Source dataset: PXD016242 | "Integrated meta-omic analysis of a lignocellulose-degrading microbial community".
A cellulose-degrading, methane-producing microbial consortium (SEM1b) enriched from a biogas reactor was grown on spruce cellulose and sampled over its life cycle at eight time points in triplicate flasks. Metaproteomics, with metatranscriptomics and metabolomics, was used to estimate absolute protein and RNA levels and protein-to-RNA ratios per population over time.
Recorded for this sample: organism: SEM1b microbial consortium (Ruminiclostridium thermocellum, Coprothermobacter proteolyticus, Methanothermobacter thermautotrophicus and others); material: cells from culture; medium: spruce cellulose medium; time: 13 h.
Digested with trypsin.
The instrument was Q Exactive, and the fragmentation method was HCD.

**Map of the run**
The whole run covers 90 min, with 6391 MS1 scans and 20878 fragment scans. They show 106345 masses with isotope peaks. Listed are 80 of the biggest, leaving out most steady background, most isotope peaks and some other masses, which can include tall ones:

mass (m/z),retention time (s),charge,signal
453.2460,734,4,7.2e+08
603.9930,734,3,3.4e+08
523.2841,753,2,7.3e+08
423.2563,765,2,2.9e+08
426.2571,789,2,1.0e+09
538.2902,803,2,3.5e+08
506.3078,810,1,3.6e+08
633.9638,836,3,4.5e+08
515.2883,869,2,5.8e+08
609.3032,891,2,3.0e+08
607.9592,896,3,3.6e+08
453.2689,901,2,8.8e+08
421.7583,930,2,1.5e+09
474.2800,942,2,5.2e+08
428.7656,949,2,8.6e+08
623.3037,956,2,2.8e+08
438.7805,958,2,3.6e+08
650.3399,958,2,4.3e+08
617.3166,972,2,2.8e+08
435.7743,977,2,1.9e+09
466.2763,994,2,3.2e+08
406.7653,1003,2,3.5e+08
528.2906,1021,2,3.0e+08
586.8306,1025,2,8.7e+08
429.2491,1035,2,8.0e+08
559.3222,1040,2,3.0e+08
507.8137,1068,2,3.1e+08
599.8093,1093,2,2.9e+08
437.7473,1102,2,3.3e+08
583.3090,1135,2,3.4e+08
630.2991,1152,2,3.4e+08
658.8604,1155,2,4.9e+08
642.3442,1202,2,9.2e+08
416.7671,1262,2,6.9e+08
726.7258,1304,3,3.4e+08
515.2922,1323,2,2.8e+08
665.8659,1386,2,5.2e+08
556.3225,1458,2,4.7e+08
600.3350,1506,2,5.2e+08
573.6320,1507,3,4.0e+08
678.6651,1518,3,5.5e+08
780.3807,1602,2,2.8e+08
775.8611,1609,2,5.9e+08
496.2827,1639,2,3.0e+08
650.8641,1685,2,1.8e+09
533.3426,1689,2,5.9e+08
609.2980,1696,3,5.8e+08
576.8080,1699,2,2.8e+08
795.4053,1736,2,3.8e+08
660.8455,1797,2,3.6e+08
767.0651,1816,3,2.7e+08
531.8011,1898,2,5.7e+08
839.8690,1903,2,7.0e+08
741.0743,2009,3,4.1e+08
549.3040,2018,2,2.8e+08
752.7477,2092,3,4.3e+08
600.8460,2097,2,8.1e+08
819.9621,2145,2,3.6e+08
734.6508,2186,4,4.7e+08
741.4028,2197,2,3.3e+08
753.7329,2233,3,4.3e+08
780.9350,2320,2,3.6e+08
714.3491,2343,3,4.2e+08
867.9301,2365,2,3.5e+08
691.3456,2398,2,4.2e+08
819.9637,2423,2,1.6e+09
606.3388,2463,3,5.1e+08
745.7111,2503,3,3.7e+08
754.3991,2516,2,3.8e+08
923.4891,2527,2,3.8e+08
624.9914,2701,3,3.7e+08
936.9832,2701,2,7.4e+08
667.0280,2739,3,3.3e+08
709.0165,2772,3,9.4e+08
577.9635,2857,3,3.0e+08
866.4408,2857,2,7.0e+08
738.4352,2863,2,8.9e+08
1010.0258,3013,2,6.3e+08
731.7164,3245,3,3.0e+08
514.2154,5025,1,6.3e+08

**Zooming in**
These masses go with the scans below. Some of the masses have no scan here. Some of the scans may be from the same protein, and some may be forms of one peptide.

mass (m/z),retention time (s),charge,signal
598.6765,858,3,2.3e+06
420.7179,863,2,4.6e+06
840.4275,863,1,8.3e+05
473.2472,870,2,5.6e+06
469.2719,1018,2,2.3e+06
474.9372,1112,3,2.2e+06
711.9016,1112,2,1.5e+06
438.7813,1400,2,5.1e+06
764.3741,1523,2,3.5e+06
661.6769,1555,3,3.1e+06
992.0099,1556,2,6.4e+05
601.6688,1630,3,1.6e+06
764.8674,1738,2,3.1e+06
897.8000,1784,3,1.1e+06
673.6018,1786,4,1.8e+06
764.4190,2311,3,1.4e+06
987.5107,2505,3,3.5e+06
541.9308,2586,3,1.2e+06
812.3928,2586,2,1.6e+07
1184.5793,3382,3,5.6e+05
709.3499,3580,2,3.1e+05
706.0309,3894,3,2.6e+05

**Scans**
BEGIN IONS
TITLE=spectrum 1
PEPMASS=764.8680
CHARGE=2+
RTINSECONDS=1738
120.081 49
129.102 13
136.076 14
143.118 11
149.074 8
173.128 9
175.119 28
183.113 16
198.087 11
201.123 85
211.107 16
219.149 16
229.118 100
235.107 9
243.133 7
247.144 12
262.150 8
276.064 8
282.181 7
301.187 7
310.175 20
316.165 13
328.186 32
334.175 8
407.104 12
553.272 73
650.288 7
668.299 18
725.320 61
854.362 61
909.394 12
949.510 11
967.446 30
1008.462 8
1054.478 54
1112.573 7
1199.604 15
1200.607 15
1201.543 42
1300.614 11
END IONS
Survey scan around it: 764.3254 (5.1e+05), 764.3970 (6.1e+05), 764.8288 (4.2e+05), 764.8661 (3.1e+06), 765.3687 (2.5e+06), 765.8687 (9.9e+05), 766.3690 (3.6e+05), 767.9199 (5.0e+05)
Peak assignments:
175.119 y1 +R
262.150 y2 +S
553.272 y5 +GAY
668.299 y6 +N[Deamidated]
725.320 y7 +G
854.362 y8 +E
967.446 y9 +I
1054.478 y10 +S
1201.543 y11 +F
1300.614 y12 +V
229.118 b2 +EV
328.186 b3 +V
650.288 y6-H2O
211.107 b2-H2O
310.175 b3-H2O
201.123 a2
219.149 int(VF-CO)
235.107 int(FS)
243.133 int(IE)
247.144 int(VF)
316.165 int(VFS-H2O)
334.175 int(VFS)
120.081 imm F
136.076 imm Y
Assignment: EVVFSIEGN[Deamidated]GAYSR (confidence 99%)

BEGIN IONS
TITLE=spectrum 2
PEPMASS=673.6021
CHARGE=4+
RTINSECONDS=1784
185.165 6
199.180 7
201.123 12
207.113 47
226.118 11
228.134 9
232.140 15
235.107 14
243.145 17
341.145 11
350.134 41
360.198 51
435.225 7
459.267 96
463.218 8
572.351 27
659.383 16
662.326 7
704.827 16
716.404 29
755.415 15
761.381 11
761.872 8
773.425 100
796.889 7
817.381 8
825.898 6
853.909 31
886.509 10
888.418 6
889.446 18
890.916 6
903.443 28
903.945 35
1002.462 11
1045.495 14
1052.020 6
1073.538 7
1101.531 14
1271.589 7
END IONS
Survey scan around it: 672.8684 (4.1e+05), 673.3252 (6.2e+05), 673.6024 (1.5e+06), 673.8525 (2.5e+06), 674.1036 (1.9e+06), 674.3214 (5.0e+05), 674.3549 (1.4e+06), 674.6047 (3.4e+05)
Peak assignments:
232.140 y2 +GR
360.198 y3 +Q
459.267 y4 +V
572.351 y5 +L
659.383 y6 +S
716.404 y7 +G
773.425 y8 +G
886.509 y9 +I
235.107 b2 +SF
350.134 b3 +D
463.218 b4 +I
1045.495 b10
1271.589 b12 +PE
704.827 b13++ +H
796.889 b15++ +LA
853.909 b17++ +GG
903.443 b18++ +V
755.415 y8-H2O
207.113 a2
435.225 a4
201.123 int(SL)
226.118 int(PGA)
228.134 int(IN)
243.145 int(NK)
341.145 int(PGAD)
903.945 b18++ iso1
Assignment: SFDINKPGADPEHLAGGVIGGSLVQGR (confidence 99%)

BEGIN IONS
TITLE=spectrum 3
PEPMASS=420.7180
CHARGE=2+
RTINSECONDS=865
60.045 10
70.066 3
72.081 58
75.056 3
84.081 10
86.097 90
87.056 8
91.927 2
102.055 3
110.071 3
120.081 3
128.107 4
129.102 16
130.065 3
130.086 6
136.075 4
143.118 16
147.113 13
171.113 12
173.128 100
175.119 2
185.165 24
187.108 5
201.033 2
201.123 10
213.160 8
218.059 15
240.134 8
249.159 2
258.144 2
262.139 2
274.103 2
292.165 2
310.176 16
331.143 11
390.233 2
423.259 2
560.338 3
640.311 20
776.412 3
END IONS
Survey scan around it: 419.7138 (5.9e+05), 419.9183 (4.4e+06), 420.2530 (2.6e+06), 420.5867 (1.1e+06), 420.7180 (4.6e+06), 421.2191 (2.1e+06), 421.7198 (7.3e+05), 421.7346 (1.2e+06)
Peak assignments:
147.113 y1 +K
310.176 y2 +Y
423.259 y3 +I
640.311 y5 +GC[Carbamidomethyl]
201.123 b2 +SL
258.144 b3 +G
129.102 y1-H2O
130.086 y1-NH3
292.165 y2-H2O
240.134 b3-H2O
60.045 a1
173.128 a2
143.118 int(LG-CO)
171.113 int(LG)
218.059 int(GC[Carbamidomethyl])
331.143 int(LGC[Carbamidomethyl])
84.081 imm K-NH3
86.097 imm L/I
136.075 imm Y
Assignment: SLGC[Carbamidomethyl]IYK (confidence 99%)

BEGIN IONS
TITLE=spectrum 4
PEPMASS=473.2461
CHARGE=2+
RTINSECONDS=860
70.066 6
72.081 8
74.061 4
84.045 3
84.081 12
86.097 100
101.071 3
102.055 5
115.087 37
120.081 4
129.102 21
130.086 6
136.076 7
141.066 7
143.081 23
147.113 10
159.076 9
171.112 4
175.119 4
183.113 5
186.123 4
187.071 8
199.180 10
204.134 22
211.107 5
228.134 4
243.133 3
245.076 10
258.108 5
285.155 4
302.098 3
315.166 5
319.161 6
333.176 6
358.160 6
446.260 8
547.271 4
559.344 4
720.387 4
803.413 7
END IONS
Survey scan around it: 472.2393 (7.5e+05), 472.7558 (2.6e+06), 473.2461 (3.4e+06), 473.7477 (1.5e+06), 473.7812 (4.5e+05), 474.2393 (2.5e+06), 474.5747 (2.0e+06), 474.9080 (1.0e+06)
Peak assignments:
147.113 y1 +K
187.071 b2 +AD
302.098 b3 +D
129.102 y1-H2O
130.086 y1-NH3
159.076 a2
72.081 imm V
84.081 imm K-NH3
86.097 imm L/I
Assignment: ADDADVVLK (confidence 90%)

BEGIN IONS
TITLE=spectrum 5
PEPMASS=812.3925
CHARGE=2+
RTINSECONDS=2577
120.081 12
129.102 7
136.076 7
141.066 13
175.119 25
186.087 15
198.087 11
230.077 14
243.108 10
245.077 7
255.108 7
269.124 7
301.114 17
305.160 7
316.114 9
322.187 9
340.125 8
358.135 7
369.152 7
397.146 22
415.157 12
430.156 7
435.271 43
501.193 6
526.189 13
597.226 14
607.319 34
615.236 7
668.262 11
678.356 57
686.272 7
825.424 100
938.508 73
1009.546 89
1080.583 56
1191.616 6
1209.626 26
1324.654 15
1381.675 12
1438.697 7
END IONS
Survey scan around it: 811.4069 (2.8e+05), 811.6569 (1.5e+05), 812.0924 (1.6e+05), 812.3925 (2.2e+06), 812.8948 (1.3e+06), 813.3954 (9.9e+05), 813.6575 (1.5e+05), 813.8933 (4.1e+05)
Peak assignments:
175.119 y1 +R
322.187 y2 +F
435.271 y3 +L
607.319 y5 +GD
678.356 y6 +A
825.424 y7 +F
938.508 y8 +L
1009.546 y9 +A
1080.583 y10 +A
1209.626 y11 +E
1324.654 y12 +D
1381.675 y13 +G
1438.697 y14 +G
186.087 b3 +GGA
243.108 b4 +G
415.157 b6 +GD
615.236 b8 +EA
686.272 b9 +A
305.160 y2-NH3
1191.616 y11-H2O
397.146 b6-H2O
526.189 b7-H2O
597.226 b8-H2O
668.262 b9-H2O
230.077 int(GGD)
245.077 int(DE)
301.114 int(AGGD)
316.114 int(DEA)
120.081 imm F
Assignment: GGAGGDEAALFAGDLFR (confidence 99%)

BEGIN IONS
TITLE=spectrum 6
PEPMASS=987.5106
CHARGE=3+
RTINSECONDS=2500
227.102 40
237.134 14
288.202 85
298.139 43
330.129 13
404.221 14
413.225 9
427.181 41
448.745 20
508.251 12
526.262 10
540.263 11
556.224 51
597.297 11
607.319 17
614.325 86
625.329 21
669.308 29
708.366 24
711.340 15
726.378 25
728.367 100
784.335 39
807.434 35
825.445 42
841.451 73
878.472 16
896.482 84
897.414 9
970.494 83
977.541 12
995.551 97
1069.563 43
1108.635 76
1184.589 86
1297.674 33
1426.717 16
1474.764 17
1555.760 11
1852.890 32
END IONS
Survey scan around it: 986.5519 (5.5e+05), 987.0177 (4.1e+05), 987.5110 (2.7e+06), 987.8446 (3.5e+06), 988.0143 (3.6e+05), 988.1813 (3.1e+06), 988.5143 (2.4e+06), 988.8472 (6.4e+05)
Peak assignments:
288.202 y2 +LR
614.325 y5 +PND
728.367 y6 +N
841.451 y7 +I
970.494 y8 +E
1069.563 y9 +V
1184.589 y10 +D
1297.674 y11 +I
1426.717 y12 +E
1555.760 y13 +E
1852.890 y16 +PEA
237.134 b2 +VH
526.262 b5 +TST
625.329 b6 +V
726.378 b7 +T
825.445 b8 +V
413.225 b8++
896.482 b9 +A
448.745 b9++
995.551 b10 +V
1108.635 b11 +L
597.297 y5-NH3
711.340 y6-NH3
508.251 b5-H2O
607.319 b6-H2O
708.366 b7-H2O
807.434 b8-H2O
404.221 b8-H2O++
878.472 b9-H2O
977.541 b10-H2O
227.102 int(PE)
298.139 int(PEA)
330.129 int(EAE)
427.181 int(PEAE)
556.224 int(PEAEE)
669.308 int(PEAEEI)
Assignment: VHTSTVTVAVLPEAEEIDVEINPNDLR (confidence 95%)

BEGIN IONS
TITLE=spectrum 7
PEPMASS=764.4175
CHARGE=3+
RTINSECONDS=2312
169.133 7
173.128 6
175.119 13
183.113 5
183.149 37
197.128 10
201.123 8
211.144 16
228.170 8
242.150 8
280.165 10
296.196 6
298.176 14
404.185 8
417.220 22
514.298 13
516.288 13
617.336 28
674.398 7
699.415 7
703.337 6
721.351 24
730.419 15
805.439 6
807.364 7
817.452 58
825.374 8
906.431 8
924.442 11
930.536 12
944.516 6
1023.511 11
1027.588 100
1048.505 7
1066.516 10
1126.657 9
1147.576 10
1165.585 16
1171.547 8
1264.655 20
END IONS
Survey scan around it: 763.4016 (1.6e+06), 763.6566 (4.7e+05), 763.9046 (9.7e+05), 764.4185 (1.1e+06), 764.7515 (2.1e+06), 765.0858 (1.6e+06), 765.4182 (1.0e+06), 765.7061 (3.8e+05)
Peak assignments:
175.119 y1 +R
417.220 y4 +GAN
516.288 y5 +V
617.336 y6 +T
730.419 y7 +L
817.452 y8 +S
930.536 y9 +I
1027.588 y10 +P
514.298 y10++
1126.657 y11 +V
242.150 b3 +AGI
674.398 b7
805.439 b8 +M
1066.516 b10 +C[Carbamidomethyl]T
1165.585 b11 +V
1264.655 b12 +V
1048.505 b10-H2O
1147.576 b11-H2O
169.133 int(PV-CO)
173.128 int(TV-CO)
183.113 int(TV-H2O)
183.149 int(IP-CO)
197.128 int(PV)
201.123 int(TV)
211.144 int(IP)
280.165 int(PIS-H2O)
296.196 int(PVV)
298.176 int(PIS)
Assignment: AGIPVVHMC[Carbamidomethyl]TVVPISLTVGANR (confidence 99%)

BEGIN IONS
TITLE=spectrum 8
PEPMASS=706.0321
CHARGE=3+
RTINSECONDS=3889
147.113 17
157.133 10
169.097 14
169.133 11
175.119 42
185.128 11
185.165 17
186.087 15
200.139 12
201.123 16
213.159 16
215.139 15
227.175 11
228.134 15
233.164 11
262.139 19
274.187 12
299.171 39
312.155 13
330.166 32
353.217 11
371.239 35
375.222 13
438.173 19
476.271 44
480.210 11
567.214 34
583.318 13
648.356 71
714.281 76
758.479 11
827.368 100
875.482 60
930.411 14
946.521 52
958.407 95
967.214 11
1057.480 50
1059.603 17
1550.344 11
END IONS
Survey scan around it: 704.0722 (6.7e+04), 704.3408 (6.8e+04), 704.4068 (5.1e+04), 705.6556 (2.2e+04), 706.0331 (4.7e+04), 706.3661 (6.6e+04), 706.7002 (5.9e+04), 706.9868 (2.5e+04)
Peak assignments:
147.113 y1 +K
262.139 y2 +D
375.222 y3 +L
476.271 y4 +T
648.356 y6 +AT
875.482 y8 +NI
946.521 y9 +A
1059.603 y10 +L
438.173 b4
567.214 b5 +E
714.281 b6 +F
827.368 b7 +I
958.407 b8 +M
1057.480 b9 +V
930.411 a8
157.133 int(LA-CO)
185.128 int(LA)
185.165 int(VL-CO)
186.087 int(AN)
200.139 int(NI-CO)
213.159 int(VL)
215.139 int(TL)
228.134 int(NI)
299.171 int(LAN)
312.155 int(TLD-H2O)
330.166 int(TLD)
Assignment: DNHAEFIMVLANIATTLDK (confidence 99%)

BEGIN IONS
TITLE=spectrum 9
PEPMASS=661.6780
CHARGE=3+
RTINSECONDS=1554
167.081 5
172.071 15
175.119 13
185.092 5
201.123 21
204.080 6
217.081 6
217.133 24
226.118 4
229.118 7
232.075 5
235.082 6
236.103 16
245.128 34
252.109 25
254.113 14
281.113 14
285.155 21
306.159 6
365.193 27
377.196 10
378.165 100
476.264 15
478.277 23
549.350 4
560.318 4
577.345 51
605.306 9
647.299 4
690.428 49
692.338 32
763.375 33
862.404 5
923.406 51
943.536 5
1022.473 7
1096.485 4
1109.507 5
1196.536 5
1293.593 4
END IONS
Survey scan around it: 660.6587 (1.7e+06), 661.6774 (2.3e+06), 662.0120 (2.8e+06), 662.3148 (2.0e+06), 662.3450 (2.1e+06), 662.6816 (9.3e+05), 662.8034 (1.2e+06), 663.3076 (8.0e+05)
Peak assignments:
175.119 y1 +R
306.159 y2 +M
377.196 y3 +A
476.264 y4 +V
605.306 y5 +E
692.338 y6 +S
763.375 y7 +A
923.406 y8 +C[Carbamidomethyl]
1022.473 y9 +V
1109.507 y10 +S
1196.536 y11 +S
1293.593 y12 +P
647.299 y12++
252.109 b2 +NH
365.193 b3 +L
478.277 b4 +L
577.345 b5 +V
690.428 b6 +I
235.082 b2-NH3
560.318 b5-NH3
943.536 b9-H2O
549.350 a5
167.081 int(PS-H2O)
185.092 int(PS)
201.123 int(EV-CO)
204.080 int(C[Carbamidomethyl]A-CO)
217.081 int(SE)
229.118 int(EV)
232.075 int(C[Carbamidomethyl]A)
Assignment: NHLLVIPSSVC[Carbamidomethyl]ASEVAMR (confidence 99%)

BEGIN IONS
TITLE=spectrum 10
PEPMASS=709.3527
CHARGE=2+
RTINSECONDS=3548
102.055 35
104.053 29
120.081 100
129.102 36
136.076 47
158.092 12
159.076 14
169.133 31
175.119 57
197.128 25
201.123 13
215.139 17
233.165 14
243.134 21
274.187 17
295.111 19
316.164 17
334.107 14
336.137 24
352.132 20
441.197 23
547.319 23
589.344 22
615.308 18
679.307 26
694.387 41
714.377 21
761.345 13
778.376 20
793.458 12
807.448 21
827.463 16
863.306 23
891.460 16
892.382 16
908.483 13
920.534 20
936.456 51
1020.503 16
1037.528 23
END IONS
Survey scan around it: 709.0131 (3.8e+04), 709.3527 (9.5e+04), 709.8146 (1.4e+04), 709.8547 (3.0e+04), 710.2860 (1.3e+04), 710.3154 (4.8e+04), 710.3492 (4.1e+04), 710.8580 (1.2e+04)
Peak assignments: nothing assigned
Assignment: not identified

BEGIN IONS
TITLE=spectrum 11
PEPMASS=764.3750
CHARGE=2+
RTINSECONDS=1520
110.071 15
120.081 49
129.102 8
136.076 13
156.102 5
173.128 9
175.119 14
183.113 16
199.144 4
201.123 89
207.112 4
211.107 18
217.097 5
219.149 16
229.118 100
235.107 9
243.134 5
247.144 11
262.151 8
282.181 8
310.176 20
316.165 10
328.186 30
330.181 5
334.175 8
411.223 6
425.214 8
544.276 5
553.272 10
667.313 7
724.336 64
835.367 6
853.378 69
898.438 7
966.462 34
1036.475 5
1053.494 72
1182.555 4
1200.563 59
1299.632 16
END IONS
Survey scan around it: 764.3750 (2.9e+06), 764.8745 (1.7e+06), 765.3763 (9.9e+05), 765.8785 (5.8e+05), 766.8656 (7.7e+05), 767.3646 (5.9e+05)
Compared with scan 1, this peptide measures about 0.99 Da lighter. Recurring here: that scan's b2, b3, y1, y2 and y5. Moved by the same mass: that scan's y6 to 667.313, y7 to 724.336, y8 to 853.378, y9 to 966.462, y10 to 1053.494.
Peak assignments:
175.119 y1 +R
262.151 y2 +S
425.214 y3 +Y
553.272 y5 +GA
667.313 y6 +N
724.336 y7 +G
853.378 y8 +E
966.462 y9 +I
1053.494 y10 +S
1200.563 y11 +F
1299.632 y12 +V
229.118 b2 +EV
328.186 b3 +V
835.367 y8-H2O
1036.475 y10-NH3
1182.555 y11-H2O
211.107 b2-H2O
310.176 b3-H2O
544.276 b5-H2O
201.123 a2
199.144 int(VV)
207.112 int(FS-CO)
217.097 int(FS-H2O)
219.149 int(VF-CO)
235.107 int(FS)
243.134 int(IE)
247.144 int(VF)
316.165 int(VFS-H2O)
334.175 int(VFS)
120.081 imm F
136.076 imm Y
Assignment: EVVFSIEGNGAYSR (confidence 99%)

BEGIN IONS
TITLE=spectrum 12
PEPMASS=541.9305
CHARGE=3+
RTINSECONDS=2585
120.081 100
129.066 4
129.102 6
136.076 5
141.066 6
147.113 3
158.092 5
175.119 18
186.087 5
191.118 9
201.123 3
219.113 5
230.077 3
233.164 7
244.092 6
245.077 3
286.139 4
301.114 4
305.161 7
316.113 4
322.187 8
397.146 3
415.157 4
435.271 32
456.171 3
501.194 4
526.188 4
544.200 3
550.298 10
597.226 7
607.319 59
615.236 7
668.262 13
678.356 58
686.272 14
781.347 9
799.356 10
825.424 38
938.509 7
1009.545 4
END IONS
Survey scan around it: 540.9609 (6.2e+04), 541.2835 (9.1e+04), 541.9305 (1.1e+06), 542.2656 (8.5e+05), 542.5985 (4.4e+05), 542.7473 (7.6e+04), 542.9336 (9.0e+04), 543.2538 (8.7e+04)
Same neutral mass as scan 5, in a different charge state and at about the same time. The peaks in common include scan 5's y1, y2, y3, y5, y6, y7, y8 and y9.
Peak assignments:
175.119 y1 +R
322.187 y2 +F
435.271 y3 +L
550.298 y4 +D
607.319 y5 +G
678.356 y6 +A
825.424 y7 +F
938.509 y8 +L
1009.545 y9 +A
186.087 b3 +GGA
415.157 b6 +GGD
544.200 b7 +E
615.236 b8 +A
686.272 b9 +A
799.356 b10 +L
305.161 y2-NH3
397.146 b6-H2O
526.188 b7-H2O
597.226 b8-H2O
668.262 b9-H2O
781.347 b10-H2O
158.092 a3
129.066 int(GA)
191.118 int(FA-CO)
219.113 int(FA)
230.077 int(GGD)
244.092 int(AGD)
245.077 int(DE)
286.139 int(GDL)
301.114 int(AGGD)
316.113 int(DEA)
120.081 imm F
Assignment: GGAGGDEAALFAGDLFR (confidence 99%)

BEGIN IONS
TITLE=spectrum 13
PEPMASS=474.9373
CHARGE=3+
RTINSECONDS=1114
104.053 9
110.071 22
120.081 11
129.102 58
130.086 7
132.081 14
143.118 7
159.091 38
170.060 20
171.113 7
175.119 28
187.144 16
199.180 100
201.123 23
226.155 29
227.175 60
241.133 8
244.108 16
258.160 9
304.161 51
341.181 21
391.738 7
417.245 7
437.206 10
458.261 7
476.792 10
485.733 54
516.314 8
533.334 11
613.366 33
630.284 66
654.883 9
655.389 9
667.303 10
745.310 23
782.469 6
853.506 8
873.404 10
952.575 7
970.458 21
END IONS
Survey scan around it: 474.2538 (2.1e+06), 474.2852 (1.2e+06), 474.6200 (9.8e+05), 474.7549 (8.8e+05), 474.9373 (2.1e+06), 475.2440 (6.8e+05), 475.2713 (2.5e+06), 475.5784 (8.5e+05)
Peak assignments:
175.119 y1 +R
304.161 y2 +E
630.284 y5 +PND
745.310 y6 +D
873.404 y7 +K
437.206 y7++
970.458 y8 +P
485.733 y8++
227.175 b2 +IL
199.180 a2
226.155 int(PK)
341.181 int(PKD)
667.303 int(PKDPND)
Assignment: ILLLPKDPNDER (confidence 99%)

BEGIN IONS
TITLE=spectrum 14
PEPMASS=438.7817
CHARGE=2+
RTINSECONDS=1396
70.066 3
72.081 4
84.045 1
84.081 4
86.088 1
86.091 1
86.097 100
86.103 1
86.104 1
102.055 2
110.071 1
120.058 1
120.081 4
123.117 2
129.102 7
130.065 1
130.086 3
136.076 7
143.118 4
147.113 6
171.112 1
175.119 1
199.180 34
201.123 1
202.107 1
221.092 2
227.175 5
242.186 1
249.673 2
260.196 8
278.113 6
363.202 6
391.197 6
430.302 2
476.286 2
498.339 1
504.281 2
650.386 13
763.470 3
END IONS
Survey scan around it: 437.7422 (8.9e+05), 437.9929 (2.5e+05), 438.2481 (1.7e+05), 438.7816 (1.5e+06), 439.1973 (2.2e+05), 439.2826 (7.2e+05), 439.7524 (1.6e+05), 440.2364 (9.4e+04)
Peak assignments:
147.113 y1 +K
260.196 y2 +I
430.302 y4 +GI
650.386 y6 +GY
763.470 y7 +I
227.175 b2 +LI
504.281 b5 +GYG
129.102 y1-H2O
130.086 y1-NH3
242.186 y2-H2O
199.180 a2
476.286 a5
143.118 int(IG-CO)
171.112 int(IG)
221.092 int(GY)
278.113 int(GYG)
391.197 int(IGYG)
84.081 imm K-NH3
86.097 imm L/I
136.076 imm Y
Assignment: LIGYGIIK (confidence 99%)

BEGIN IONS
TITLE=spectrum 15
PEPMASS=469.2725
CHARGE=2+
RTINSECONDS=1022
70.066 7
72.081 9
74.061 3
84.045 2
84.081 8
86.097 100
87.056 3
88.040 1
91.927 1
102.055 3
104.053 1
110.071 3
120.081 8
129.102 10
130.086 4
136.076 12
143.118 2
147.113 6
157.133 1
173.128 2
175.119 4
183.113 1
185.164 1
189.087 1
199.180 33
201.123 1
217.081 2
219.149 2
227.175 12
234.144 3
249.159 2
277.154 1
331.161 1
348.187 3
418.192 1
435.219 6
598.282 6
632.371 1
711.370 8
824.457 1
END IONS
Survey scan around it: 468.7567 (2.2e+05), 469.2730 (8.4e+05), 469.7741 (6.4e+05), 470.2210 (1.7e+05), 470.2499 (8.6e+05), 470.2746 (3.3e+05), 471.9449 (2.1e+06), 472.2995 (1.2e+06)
Peak assignments:
147.113 y1 +K
234.144 y2 +S
348.187 y3 +N
435.219 y4 +S
598.282 y5 +Y
711.370 y6 +L
824.457 y7 +L
227.175 b2 +LL
129.102 y1-H2O
130.086 y1-NH3
331.161 y3-NH3
418.192 y4-NH3
199.180 a2
249.159 int(LY-CO)
277.154 int(LY)
84.081 imm K-NH3
86.097 imm L/I
87.056 imm N
136.076 imm Y
Assignment: LLLYSNSK (confidence 99%)

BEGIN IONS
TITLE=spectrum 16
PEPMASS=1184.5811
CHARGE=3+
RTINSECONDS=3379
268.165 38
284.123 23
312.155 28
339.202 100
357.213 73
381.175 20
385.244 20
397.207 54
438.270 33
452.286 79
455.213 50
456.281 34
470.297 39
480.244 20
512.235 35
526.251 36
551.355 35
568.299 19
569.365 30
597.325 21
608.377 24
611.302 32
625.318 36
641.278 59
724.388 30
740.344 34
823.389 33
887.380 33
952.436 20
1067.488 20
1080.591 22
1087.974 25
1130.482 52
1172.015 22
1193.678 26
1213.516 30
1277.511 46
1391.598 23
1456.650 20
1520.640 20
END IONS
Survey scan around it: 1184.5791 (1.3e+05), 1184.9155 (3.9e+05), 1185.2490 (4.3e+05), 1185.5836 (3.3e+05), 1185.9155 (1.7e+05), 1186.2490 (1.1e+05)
Peak assignments: nothing assigned
Assignment: unidentified

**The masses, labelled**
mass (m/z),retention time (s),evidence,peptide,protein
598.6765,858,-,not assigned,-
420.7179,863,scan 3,SLGC[Carbamidomethyl]IYK,Altronate dehydratase (I4BXC7)
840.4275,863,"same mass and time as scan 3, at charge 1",SLGC[Carbamidomethyl]IYK,Altronate dehydratase (I4BXC7)
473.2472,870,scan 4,ADDADVVLK,eif2g
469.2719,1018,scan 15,LLLYSNSK,serine-type D-Ala-D-Ala carboxypeptidase (A3DET4)
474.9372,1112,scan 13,ILLLPKDPNDER,prfA
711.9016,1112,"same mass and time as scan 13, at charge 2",ILLLPKDPNDER,prfA
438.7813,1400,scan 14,LIGYGIIK,eif2g
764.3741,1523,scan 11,EVVFSIEGNGAYSR,prfA
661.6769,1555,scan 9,NHLLVIPSSVC[Carbamidomethyl]ASEVAMR,Altronate dehydratase (I4BXC7)
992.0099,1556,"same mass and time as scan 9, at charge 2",NHLLVIPSSVC[Carbamidomethyl]ASEVAMR,Altronate dehydratase (I4BXC7)
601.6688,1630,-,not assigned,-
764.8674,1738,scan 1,EVVFSIEGN[Deamidated]GAYSR,prfA
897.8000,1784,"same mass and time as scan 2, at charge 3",SFDINKPGADPEHLAGGVIGGSLVQGR,eif2g
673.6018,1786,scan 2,SFDINKPGADPEHLAGGVIGGSLVQGR,eif2g
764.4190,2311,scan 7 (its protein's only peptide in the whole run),AGIPVVHMC[Carbamidomethyl]TVVPISLTVGANR,"Selenoprotein B, glycine/betaine/sarcosine/D-proline reductase family (A0A1H2ZZK4) (rests on one peptide)"
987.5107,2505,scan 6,VHTSTVTVAVLPEAEEIDVEINPNDLR,prfA
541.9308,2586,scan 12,GGAGGDEAALFAGDLFR,prfA
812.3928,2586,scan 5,GGAGGDEAALFAGDLFR,prfA
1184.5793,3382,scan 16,not assigned,-
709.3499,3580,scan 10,not assigned,-
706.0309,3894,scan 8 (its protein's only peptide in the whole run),DNHAEFIMVLANIATTLDK,purB (rests on one peptide)

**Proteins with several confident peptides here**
- Scans 1, 5, 6, 11, 12 and 13: 4 peptides of Peptide chain release factor 1 (prfA, A3DIL4, Acetivibrio thermocellus). These scans cover residues 97-108, 116-132, 160-173 and 195-221 of its 360 residues.
- Scans 2, 4 and 14: 3 peptides of Translation initiation factor 2 subunit gamma (eif2g, O26361, Methanothermobacter thermautotrophicus). These scans cover residues 215-241, 370-378 and 401-408 of its 408 residues.
- Scans 3 and 9: 2 peptides of Altronate dehydratase (Anamo_1325, I4BXC7, Acetomicrobium mobile). These scans cover residues 17-34 and 247-253 of its 385 residues.